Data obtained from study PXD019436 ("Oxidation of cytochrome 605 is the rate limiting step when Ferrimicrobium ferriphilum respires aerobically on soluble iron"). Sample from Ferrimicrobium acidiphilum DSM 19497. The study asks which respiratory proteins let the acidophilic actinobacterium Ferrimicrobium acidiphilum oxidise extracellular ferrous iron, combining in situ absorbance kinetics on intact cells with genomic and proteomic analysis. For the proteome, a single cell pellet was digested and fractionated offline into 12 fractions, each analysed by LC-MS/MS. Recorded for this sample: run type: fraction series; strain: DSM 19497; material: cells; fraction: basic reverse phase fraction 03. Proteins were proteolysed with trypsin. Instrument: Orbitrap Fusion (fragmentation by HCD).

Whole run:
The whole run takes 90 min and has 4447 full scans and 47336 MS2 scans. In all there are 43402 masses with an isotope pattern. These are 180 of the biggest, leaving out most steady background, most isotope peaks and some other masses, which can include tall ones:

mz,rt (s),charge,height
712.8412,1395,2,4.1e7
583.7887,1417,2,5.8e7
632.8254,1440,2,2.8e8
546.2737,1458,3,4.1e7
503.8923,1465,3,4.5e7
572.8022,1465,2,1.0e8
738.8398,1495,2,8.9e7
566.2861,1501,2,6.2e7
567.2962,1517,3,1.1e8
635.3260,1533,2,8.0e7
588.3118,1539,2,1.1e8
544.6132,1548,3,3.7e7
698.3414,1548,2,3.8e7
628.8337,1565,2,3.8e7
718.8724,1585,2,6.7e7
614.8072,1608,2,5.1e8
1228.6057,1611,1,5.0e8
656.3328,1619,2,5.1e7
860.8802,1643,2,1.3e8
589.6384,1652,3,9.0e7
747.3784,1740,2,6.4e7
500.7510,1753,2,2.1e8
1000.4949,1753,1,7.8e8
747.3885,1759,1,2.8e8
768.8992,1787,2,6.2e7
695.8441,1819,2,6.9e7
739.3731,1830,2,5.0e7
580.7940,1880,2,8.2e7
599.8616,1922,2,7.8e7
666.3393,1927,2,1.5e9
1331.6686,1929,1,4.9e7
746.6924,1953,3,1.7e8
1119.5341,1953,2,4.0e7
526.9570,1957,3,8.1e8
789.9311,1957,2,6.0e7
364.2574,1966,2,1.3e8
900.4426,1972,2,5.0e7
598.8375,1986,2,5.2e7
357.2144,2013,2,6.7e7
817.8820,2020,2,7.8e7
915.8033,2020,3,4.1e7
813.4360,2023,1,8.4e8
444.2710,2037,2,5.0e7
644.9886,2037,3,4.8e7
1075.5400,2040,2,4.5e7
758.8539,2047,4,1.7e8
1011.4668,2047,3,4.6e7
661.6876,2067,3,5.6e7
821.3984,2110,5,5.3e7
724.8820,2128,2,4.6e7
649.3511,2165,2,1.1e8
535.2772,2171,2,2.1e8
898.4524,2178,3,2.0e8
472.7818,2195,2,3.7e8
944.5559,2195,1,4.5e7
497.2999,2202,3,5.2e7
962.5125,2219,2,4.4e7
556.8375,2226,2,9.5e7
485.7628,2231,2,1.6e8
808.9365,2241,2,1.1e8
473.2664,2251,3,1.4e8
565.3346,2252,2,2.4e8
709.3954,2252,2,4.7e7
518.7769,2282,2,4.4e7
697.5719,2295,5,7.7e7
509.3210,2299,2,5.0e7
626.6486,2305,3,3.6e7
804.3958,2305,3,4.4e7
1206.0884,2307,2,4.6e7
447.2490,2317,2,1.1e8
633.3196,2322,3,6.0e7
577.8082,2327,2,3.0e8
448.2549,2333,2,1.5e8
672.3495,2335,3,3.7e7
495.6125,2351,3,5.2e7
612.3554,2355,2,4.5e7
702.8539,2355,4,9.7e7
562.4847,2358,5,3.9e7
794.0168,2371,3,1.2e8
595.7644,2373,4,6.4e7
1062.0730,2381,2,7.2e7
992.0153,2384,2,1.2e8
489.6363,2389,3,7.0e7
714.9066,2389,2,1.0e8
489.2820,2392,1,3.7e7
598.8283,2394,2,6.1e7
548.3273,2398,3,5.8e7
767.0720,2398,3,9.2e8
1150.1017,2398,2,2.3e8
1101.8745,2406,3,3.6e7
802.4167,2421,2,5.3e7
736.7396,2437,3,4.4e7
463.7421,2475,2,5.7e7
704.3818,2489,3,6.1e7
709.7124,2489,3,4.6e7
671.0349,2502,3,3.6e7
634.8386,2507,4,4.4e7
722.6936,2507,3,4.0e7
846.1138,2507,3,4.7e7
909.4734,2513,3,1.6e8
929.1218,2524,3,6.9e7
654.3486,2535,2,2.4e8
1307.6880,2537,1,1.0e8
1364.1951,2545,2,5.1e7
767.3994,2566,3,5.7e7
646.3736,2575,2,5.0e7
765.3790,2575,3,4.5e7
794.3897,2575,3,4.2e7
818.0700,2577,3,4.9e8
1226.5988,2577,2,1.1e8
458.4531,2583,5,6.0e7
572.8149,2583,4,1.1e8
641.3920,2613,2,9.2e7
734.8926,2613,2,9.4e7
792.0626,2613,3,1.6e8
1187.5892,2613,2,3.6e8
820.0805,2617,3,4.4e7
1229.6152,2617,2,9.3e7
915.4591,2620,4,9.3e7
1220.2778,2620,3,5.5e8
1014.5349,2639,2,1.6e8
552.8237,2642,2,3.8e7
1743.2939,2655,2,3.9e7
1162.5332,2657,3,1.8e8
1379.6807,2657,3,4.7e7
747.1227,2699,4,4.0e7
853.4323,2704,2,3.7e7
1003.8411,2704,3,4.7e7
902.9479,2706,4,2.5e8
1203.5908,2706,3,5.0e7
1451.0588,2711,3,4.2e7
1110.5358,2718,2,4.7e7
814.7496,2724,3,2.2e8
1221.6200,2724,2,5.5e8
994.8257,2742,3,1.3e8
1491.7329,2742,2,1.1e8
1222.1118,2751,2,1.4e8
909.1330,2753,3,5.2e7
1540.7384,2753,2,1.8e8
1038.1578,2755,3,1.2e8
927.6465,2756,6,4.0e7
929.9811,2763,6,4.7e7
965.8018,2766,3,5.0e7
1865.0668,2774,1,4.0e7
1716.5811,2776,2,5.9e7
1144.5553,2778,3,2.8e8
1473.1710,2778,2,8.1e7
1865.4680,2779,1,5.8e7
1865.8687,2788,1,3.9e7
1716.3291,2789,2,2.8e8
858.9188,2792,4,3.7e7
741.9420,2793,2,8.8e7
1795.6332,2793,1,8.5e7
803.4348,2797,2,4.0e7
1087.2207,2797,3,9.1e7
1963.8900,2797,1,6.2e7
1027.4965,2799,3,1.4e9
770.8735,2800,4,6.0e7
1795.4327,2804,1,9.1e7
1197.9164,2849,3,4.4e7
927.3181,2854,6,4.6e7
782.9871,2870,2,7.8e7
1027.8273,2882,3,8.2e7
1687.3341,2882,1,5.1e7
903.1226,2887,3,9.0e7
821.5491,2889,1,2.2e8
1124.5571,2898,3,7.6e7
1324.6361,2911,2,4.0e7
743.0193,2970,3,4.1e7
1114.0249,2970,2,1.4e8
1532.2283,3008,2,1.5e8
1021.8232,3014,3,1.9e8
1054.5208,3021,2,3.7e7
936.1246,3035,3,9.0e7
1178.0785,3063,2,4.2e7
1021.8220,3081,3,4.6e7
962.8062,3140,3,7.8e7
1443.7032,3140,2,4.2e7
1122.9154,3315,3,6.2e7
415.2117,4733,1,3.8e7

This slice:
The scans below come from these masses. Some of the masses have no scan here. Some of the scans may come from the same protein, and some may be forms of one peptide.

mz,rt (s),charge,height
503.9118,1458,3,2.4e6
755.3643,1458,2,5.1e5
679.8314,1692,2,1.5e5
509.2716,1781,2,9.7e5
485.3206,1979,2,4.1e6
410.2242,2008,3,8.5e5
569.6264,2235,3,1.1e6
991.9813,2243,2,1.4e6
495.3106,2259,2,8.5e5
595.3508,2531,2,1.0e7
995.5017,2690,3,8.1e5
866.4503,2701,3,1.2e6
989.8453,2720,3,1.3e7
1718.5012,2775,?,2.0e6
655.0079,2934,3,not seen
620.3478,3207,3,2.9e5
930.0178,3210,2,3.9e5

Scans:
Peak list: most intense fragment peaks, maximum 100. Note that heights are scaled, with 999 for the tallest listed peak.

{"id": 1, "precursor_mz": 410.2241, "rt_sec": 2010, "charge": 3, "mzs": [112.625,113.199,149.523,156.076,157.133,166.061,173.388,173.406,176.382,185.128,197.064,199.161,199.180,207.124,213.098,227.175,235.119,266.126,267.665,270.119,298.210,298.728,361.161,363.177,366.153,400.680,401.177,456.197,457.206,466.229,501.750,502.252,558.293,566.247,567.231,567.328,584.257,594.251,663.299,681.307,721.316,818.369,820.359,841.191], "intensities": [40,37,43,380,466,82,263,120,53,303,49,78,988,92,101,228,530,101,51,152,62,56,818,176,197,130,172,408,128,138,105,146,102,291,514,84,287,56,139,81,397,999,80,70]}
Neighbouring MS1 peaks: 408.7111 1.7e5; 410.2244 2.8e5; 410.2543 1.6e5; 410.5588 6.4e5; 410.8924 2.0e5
Ranked matches:
  LLALPHQWGGH (99%)
Peak annotations:
y1: 156.076
y2: 213.098
y3: 270.119
y4: 456.197
y5: 584.257
y6: 721.316
y6^2: 361.161
y7: 818.369
y8^2: 466.229
y9^2: 501.750
y10^2: 558.293
b2: 227.175
b3: 298.210
y5-NH3: 567.231
y7-NH3^2: 401.177
a2: 199.180
LA-CO internal: 157.133
LA internal: 185.128
PH-CO internal: 207.124
PH internal: 235.119
HQ internal: 266.126
PHQ internal: 363.177
PHQWGG internal: 663.299

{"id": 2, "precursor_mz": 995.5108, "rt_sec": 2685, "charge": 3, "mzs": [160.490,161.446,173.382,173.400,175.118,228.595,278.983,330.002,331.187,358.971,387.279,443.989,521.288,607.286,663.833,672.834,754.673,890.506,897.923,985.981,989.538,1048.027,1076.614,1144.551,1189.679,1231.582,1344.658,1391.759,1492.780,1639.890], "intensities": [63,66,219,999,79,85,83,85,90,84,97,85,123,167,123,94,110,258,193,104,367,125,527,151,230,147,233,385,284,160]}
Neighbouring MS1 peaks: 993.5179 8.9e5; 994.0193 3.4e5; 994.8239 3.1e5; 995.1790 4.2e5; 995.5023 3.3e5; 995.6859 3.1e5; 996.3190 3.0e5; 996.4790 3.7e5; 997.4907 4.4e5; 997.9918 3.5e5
Ranked matches:
  LQEM[Oxidation]RPGQSTSLFTSDLSVNEFLLVR isolated at M+1 (55%)
  LQEMRP[Oxidation]GQSTSLFTSDLSVNEFLLVR isolated at M+1 (35%)
The peaks do not settle the modification site.
Peak annotations for the leading candidate:
y1: 175.118
y3: 387.279
y7: 890.506
y9: 1076.614
y10: 1189.679
y12: 1391.759
y13: 1492.780
y14: 1639.890
b10: 1144.551
b11: 1231.582
b12: 1344.658
b12^2: 672.834
b16^2: 897.923
b11-H2O^2: 607.286
b12-H2O^2: 663.833

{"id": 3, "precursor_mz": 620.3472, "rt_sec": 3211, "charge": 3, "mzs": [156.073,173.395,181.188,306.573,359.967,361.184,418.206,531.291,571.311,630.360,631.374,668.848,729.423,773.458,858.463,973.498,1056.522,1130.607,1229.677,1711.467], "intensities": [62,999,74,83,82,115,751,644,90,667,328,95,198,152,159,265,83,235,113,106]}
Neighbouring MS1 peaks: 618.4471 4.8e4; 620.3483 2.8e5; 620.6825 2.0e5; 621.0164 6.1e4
Ranked matches:
  ISFLGIAALDEVVLGGER (99%)
Peak annotations:
y3: 361.184
y4: 418.206
y5: 531.291
y6: 630.360
y7: 729.423
y8: 858.463
y9: 973.498
b6: 631.374
b8: 773.458
b11: 1130.607
b12: 1229.677

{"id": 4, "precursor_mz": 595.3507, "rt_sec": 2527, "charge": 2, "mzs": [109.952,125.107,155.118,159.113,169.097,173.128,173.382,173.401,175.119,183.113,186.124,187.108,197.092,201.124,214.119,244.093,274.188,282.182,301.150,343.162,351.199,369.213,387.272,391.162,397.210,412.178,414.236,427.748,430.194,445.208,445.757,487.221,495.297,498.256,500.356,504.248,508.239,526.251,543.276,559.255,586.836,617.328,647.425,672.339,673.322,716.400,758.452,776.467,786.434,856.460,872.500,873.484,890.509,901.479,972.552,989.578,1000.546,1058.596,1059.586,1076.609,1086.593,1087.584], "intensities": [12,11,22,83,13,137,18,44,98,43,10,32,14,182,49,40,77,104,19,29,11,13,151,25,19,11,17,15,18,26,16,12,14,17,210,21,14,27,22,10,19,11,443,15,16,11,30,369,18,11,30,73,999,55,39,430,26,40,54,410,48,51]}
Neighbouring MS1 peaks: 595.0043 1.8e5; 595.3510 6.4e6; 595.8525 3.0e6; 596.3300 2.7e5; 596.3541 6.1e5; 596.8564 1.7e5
Ranked matches:
  LSVNEFLLVR (99%)
Peak annotations:
y1: 175.119
y2: 274.188
y3: 387.272
y4: 500.356
y5: 647.425
y6: 776.467
y7: 890.509
y7^2: 445.757
y8: 989.578
y8^2: 495.297
y9: 1076.609
b2: 201.124
b4: 414.236
b5: 543.276
y6-H2O: 758.452
y7-H2O: 872.500
y7-NH3: 873.484
y8-NH3: 972.552
y9-H2O: 1058.596
y9-NH3: 1059.586
b2-H2O: 183.113
b3-H2O: 282.182
b4-NH3: 397.210
b5-NH3: 526.251
b6-H2O: 672.339
b6-NH3: 673.322
a2: 173.128
p-NH3^2: 586.836
SV-CO internal: 159.113
SV-H2O internal: 169.097
VN-CO internal: 186.124
SV internal: 187.108
VN internal: 214.119
NE internal: 244.093
SVN internal: 301.150
VNE internal: 343.162
NEF internal: 391.162
SVNE internal: 430.194
NEFL internal: 504.248

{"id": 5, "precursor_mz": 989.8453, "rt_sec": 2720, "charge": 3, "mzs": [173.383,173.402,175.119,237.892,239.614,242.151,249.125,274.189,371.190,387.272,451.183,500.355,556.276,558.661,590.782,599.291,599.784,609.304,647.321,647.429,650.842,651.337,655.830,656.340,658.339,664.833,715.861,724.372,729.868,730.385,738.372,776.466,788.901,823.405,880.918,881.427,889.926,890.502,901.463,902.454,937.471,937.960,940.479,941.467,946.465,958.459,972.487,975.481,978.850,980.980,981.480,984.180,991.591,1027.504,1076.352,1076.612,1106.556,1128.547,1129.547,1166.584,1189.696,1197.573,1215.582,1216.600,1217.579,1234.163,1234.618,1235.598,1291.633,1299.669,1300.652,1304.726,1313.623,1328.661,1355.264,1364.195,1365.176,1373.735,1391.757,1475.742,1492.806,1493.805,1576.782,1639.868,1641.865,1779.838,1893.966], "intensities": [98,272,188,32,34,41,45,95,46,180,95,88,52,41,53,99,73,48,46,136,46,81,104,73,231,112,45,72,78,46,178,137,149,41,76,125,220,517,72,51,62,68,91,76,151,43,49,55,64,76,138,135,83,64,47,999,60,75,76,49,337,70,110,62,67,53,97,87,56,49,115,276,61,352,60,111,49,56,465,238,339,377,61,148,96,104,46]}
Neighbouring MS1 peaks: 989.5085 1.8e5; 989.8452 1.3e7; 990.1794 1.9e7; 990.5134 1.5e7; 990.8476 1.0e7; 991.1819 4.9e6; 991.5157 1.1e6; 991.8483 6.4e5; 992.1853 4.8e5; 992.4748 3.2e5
Compared with scan 4, this peptide measures about 1777.83 Da heavier. The peaks in common include that scan's y1, y2, y3, y4, y5, y6, y7 and y9.
Ranked matches:
  LQEMRPGQSTSLFTSDLSVNEFLLVR (99%)
Peak annotations:
y1: 175.119
y2: 274.189
y3: 387.272
y4: 500.355
y5: 647.429
y6: 776.466
y7: 890.502
y9: 1076.612
y10: 1189.696
y11: 1304.726
y12: 1391.757
y13: 1492.806
y14: 1639.868
b2: 242.151
b3: 371.190
b5: 658.339
b8: 940.479
b9: 1027.504
b10: 1128.547
b11: 1215.582
b12: 1328.661
b12^2: 664.833
b13: 1475.742
b13^2: 738.372
b14: 1576.782
b14^2: 788.901
b16^2: 889.926
b17^2: 946.465
y12-H2O: 1373.735
b11-H2O: 1197.573
b11-H2O^2: 599.291
b11-NH3^2: 599.784
b12-H2O^2: 655.830
b13-NH3^2: 729.868
b15-H2O^2: 823.405
b16-H2O^2: 880.918
b17-H2O^2: 937.471
b17-NH3^2: 937.960
b18-H2O^2: 980.980
b18-NH3^2: 981.480
p-NH3^3: 984.180
FT internal: 249.125
FTSD internal: 451.183
b16-H2O^2 13C: 881.427
b10 13C: 1129.547
y13 13C: 1493.805

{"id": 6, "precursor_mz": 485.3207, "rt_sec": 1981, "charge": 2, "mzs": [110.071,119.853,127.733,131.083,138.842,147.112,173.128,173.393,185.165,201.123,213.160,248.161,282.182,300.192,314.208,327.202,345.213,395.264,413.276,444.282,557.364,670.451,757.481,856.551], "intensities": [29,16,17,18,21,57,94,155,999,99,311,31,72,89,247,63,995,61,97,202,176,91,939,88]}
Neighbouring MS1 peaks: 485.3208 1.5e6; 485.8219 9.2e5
Ranked matches:
  LVSIIVPTK (99%)
Peak annotations:
y1: 147.112
y2: 248.161
y3: 345.213
y4: 444.282
y5: 557.364
y6: 670.451
y7: 757.481
y8: 856.551
b2: 213.160
b3: 300.192
b4: 413.276
y3-H2O: 327.202
b3-H2O: 282.182
b4-H2O: 395.264
a2: 185.165
SI-CO internal: 173.128
SI internal: 201.123
SII internal: 314.208

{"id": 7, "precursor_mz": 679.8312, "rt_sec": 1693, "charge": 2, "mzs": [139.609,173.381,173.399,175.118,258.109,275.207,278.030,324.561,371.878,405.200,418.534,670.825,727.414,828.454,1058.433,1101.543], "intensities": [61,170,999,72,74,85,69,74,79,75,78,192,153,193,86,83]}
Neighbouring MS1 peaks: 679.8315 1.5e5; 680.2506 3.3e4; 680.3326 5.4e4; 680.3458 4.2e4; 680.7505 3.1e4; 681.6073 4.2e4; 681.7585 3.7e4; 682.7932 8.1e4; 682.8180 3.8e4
Ranked matches:
  QEDSATGGPDLLR (90%)
Peak annotations:
y1: 175.118
y7: 727.414
y8: 828.454
y11: 1101.543
b2: 258.109
p-H2O^2: 670.825

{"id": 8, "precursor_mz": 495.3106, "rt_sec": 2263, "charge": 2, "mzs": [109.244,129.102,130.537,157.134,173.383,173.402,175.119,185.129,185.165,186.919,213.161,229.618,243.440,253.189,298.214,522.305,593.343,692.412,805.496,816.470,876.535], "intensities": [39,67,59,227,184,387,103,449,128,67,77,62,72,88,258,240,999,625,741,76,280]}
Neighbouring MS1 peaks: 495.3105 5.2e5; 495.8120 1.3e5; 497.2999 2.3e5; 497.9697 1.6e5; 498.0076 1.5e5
Ranked matches:
  IALVAAYLR (99%)
Peak annotations:
y1: 175.119
y4: 522.305
y5: 593.343
y6: 692.412
y7: 805.496
y8: 876.535
b2: 185.129
b3: 298.214
a2: 157.134
LV-CO internal: 185.165
LV internal: 213.161

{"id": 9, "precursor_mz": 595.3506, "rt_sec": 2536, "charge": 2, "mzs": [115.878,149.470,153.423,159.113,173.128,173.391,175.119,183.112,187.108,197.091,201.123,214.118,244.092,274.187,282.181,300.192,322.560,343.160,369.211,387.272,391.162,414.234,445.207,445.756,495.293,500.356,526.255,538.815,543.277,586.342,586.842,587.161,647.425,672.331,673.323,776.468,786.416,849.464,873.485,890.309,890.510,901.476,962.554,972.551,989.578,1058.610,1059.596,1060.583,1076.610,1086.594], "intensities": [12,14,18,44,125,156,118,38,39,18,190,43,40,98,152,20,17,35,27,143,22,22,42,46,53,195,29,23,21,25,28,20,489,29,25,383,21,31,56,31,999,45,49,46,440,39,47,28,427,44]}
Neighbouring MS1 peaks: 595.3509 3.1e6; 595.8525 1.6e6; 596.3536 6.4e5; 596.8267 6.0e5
Same precursor as scan 4 and at about the same time. Shared peaks include scan 4's y4, y5, y6, y7, y7^2, y8, y8^2 and y9.
Ranked matches:
  LSVNEFLLVR (99%)
Peak annotations:
y1: 175.119
y2: 274.187
y3: 387.272
y4: 500.356
y5: 647.425
y6: 776.468
y7: 890.510
y7^2: 445.756
y8: 989.578
y8^2: 495.293
y9: 1076.610
y9^2: 538.815
b2: 201.123
b3: 300.192
b4: 414.234
b5: 543.277
y7-NH3: 873.485
y8-NH3: 972.551
b2-H2O: 183.112
b3-H2O: 282.181
b5-NH3: 526.255
b6-H2O: 672.331
b6-NH3: 673.323
a2: 173.128
p-H2O^2: 586.342
p-NH3^2: 586.842
SV-CO internal: 159.113
SV internal: 187.108
VN internal: 214.118
NE internal: 244.092
VNE internal: 343.160
NEF internal: 391.162

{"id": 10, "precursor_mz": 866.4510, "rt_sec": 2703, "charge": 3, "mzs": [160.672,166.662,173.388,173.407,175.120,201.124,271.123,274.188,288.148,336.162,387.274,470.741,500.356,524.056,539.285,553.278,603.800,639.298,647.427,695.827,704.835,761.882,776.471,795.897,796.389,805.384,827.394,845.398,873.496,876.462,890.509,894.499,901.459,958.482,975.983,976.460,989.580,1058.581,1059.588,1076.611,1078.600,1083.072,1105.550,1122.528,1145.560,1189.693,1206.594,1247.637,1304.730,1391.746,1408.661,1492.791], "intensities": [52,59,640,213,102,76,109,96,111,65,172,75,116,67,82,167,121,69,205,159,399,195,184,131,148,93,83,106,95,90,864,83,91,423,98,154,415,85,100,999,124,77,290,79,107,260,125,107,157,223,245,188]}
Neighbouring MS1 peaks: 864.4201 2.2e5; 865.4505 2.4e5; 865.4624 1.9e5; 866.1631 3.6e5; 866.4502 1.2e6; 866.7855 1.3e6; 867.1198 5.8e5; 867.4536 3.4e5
Compared with scan 5, the neutral mass is about 370.18 Da lighter. Shared peaks include scan 5's y5, y6, y7, y9, y10, y11, y12 and y13. Shifted by that mass, divided by the ion's charge: that scan's b5 to 288.148 (b2 here), b11 to 845.398 (b8 here), b12 to 958.482 (b9 here), b13 to 1105.550 (b10 here), b13^2 to 553.278 (b10^2 here).
Ranked matches:
  MRPGQSTSLFTSDLSVNEFLLVR (99%)
Peak annotations:
y1: 175.120
y2: 274.188
y3: 387.274
y4: 500.356
y5: 647.427
y6: 776.471
y7: 890.509
y8: 989.580
y9: 1076.611
y10: 1189.693
y11: 1304.730
y12: 1391.746
y13: 1492.791
b2: 288.148
b8: 845.398
b9: 958.482
b10: 1105.550
b10^2: 553.278
b11: 1206.594
b11^2: 603.800
b13: 1408.661
b13^2: 704.835
b18^2: 975.983
y7-NH3: 873.496
y9-H2O: 1058.581
y9-NH3: 1059.588
b2-NH3: 271.123
b6-H2O: 639.298
b8-H2O: 827.394
b9-H2O^2: 470.741
b13-H2O^2: 695.827
b15-H2O^2: 795.897
b15-NH3^2: 796.389
SL internal: 201.124

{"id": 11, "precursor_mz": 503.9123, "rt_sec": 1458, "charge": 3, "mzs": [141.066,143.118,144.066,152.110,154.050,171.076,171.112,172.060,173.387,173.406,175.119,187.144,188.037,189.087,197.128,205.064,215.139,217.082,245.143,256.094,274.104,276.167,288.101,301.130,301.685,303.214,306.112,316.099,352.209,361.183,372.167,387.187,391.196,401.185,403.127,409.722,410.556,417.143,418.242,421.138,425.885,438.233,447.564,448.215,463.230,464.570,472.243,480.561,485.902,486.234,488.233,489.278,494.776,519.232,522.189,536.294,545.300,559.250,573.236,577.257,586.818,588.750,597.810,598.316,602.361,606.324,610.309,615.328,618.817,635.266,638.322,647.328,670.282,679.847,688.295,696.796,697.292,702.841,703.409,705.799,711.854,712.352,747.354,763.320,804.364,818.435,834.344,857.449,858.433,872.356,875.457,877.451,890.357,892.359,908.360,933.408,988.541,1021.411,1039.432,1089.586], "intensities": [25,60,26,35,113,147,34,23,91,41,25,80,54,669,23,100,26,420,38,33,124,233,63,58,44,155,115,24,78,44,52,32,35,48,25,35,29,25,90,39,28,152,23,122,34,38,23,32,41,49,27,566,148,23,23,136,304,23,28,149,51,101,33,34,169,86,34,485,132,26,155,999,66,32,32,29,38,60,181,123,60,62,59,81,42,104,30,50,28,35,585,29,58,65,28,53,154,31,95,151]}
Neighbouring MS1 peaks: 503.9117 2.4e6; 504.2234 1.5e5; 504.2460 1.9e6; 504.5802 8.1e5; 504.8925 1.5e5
Ranked matches:
  SEGM[Oxidation]TLGDTIADRK (99%)
Peak annotations:
y2: 303.214
y2^2: 152.110
y3: 418.242
y4: 489.278
y4^2: 245.143
y5: 602.361
y5^2: 301.685
y6: 703.409
y6^2: 352.209
y7: 818.435
y7^2: 409.722
y8: 875.457
y8^2: 438.233
y9: 988.541
y9^2: 494.776
y10: 1089.586
y10^2: 545.300
y11^2: 618.817
y12^2: 647.328
y13^2: 711.854
b2: 217.082
b3: 274.104
b4: 421.138
b5: 522.189
b6: 635.266
b9: 908.360
y8-H2O: 857.449
y8-NH3: 858.433
y10-H2O^2: 536.294
y11-CH4SO^2: 586.818
y11-NH3^2: 610.309
y12-CH4SO^2: 615.328
y12-H2O^2: 638.322
y13-CH4SO^2: 679.847
y13-H2O^2: 702.841
b3-H2O: 256.094
b4-H2O: 403.127
b9-H2O: 890.357
a2: 189.087
TL-CO internal: 187.144
TL-H2O internal: 197.128
GM[Oxidation] internal: 205.064
TL internal: 215.139
GM[Oxidation]T-H2O internal: 288.101
GM[Oxidation]T internal: 306.112
TLGD internal: 387.187
y13^2 13C: 712.352
Looks chimeric with: VAYHFEGEEGDTR [z=3] - b2 171.112, y1 175.119, y2 276.167, y3 391.196, y4 448.215, y5 577.257, y7 763.320, b7 804.364, y8 892.359, b8 933.408, y9 1039.432

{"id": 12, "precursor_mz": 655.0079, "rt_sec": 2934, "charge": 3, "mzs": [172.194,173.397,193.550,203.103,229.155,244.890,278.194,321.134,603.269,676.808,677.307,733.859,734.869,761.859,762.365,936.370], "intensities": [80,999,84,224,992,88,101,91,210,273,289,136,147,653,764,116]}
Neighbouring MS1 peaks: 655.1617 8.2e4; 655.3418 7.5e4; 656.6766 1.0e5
Ranked matches:
  LHDTDHSGGWVFIGLVPL (60%)
  none of these (40%)
Peak annotations:
y2: 229.155
b11^2: 603.269
b12^2: 676.808
b14^2: 761.859
b12^2 13C: 677.307
b14^2 13C: 762.365

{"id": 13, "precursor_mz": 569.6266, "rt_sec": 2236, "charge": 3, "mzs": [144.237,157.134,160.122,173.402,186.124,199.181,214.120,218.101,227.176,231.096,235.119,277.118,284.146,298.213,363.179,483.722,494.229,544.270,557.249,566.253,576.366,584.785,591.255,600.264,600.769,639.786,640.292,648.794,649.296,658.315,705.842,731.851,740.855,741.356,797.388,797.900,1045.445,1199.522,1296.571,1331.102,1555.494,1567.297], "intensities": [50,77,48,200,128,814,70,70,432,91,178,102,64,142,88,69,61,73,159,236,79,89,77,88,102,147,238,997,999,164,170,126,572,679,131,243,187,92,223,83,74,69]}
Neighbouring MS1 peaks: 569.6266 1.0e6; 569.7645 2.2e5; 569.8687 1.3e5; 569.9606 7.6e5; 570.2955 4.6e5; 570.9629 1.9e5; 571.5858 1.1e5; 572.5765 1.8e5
Relative to scan 1, the neutral mass is about 478.21 Da heavier. The peaks in common include that scan's b2 and b3. Moved by the same mass, divided by the ion's charge: that scan's y6 to 1199.522 (y10 here), y6^2 to 600.264 (y10^2 here), y7 to 1296.571 (y11 here), y9^2 to 740.855 (y13^2 here), y10^2 to 797.388 (y14^2 here).
Ranked matches:
  LLALPHQWGGHTTEF (90%)
Peak annotations:
y10: 1199.522
y10^2: 600.264
y11: 1296.571
y11^2: 648.794
y13^2: 740.855
y14^2: 797.388
b2: 227.176
b3: 298.213
y2-H2O: 277.118
y9-NH3: 1045.445
y10-H2O^2: 591.255
y11-H2O^2: 639.786
y13-H2O^2: 731.851
a2: 199.181
TE internal: 231.096
PH internal: 235.119
PHQ internal: 363.179
y10^2 13C: 600.769
y11^2 13C: 649.296
y13^2 13C: 741.356

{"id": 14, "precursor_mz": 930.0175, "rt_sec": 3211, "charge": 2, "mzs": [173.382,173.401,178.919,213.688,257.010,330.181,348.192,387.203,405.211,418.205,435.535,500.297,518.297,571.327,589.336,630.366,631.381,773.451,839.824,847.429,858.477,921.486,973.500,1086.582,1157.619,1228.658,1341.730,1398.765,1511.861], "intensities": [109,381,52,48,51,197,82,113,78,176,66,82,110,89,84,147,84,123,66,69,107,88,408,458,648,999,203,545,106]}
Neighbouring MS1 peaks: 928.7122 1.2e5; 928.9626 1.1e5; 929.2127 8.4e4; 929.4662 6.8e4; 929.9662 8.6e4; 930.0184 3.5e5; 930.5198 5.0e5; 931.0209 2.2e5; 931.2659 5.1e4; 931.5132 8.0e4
The same neutral mass as scan 3, in a different charge state and at about the same time. Shared peaks include scan 3's b6, b8, y4, y6, y8 and y9.
Ranked matches:
  ISFLGIAALDEVVLGGER (99%)
Peak annotations:
y4: 418.205
y6: 630.366
y8: 858.477
y9: 973.500
y10: 1086.582
y11: 1157.619
y12: 1228.658
y13: 1341.730
y14: 1398.765
y15: 1511.861
b3: 348.192
b5: 518.297
b6: 631.381
b8: 773.451
b3-H2O: 330.181
SFLG internal: 405.211

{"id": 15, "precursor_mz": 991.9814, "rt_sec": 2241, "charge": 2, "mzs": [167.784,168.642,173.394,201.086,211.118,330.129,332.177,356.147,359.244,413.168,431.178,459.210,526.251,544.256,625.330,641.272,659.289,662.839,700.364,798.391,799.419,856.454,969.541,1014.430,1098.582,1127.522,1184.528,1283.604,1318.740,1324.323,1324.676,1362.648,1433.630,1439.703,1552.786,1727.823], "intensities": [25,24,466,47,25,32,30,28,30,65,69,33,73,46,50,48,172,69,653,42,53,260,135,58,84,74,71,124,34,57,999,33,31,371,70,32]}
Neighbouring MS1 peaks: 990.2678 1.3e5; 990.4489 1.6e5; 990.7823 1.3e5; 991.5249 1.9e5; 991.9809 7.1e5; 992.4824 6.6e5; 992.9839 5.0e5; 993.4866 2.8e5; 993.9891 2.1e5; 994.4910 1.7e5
Ranked matches:
  AEETLDPEQ[Deamidated]LGVPEDAIR (99%)
Peak annotations:
y3: 359.244
y6: 700.364
y8: 856.454
y9: 969.541
y10: 1098.582
y12: 1324.676
y12^2: 662.839
y13: 1439.703
y14: 1552.786
b2: 201.086
b3: 330.129
b4: 431.178
b5: 544.256
b6: 659.289
b9: 1014.430
b10: 1127.522
b11: 1184.528
b12: 1283.604
b4-H2O: 413.168
b5-H2O: 526.251
b6-H2O: 641.272
b13-H2O: 1362.648
PEQ[Deamidated] internal: 356.147
ETLD internal: 459.210

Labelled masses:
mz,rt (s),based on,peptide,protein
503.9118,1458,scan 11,SEGM[Oxidation]TLGDTIADRK,sigD
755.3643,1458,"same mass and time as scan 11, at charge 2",SEGM[Oxidation]TLGDTIADRK,sigD
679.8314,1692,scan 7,QEDSATGGPDLLR,prcB
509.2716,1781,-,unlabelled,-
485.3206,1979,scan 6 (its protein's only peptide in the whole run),LVSIIVPTK,epsE2 (rests on one peptide)
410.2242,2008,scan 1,LLALPHQWGGH,Heavy metal-binding domain-containing protein (A0A0D8FQK1)
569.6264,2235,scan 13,LLALPHQWGGHTTEF,Heavy metal-binding domain-containing protein (A0A0D8FQK1)
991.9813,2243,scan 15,AEETLDPEQ[Deamidated]LGVPEDAIR,Heavy metal-binding domain-containing protein (A0A0D8FQK1)
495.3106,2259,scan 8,IALVAAYLR,yhaI
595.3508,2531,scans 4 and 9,LSVNEFLLVR,Heavy metal-binding domain-containing protein (A0A0D8FQK1)
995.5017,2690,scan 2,LQEM[Oxidation]RPGQSTSLFTSDLSVNEFLLVR isolated at M+1 (site uncertain),Heavy metal-binding domain-containing protein (A0A0D8FQK1)
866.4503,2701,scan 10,MRPGQSTSLFTSDLSVNEFLLVR,Heavy metal-binding domain-containing protein (A0A0D8FQK1)
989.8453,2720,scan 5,LQEMRPGQSTSLFTSDLSVNEFLLVR,Heavy metal-binding domain-containing protein (A0A0D8FQK1)
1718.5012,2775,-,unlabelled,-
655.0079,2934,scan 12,LHDTDHSGGWVFIGLVPL (uncertain),"yhaI, if the peptide is right"
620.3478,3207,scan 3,ISFLGIAALDEVVLGGER,sigD
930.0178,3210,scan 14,ISFLGIAALDEVVLGGER,sigD

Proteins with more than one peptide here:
- Scans 1, 2, 4, 5, 9, 10, 13 and 15: 6 peptides of Heavy metal-binding domain-containing protein (FEAC_28580, A0A0D8FQK1). These scans cover residues 2-19, 21-46 and 233-247 of its 275 residues.
- Scans 3, 11 and 14: 2 peptides of RNA polymerase sigma-D factor (sigD, A0A0D8FVY2). These scans cover residues 148-179 of its 253 residues.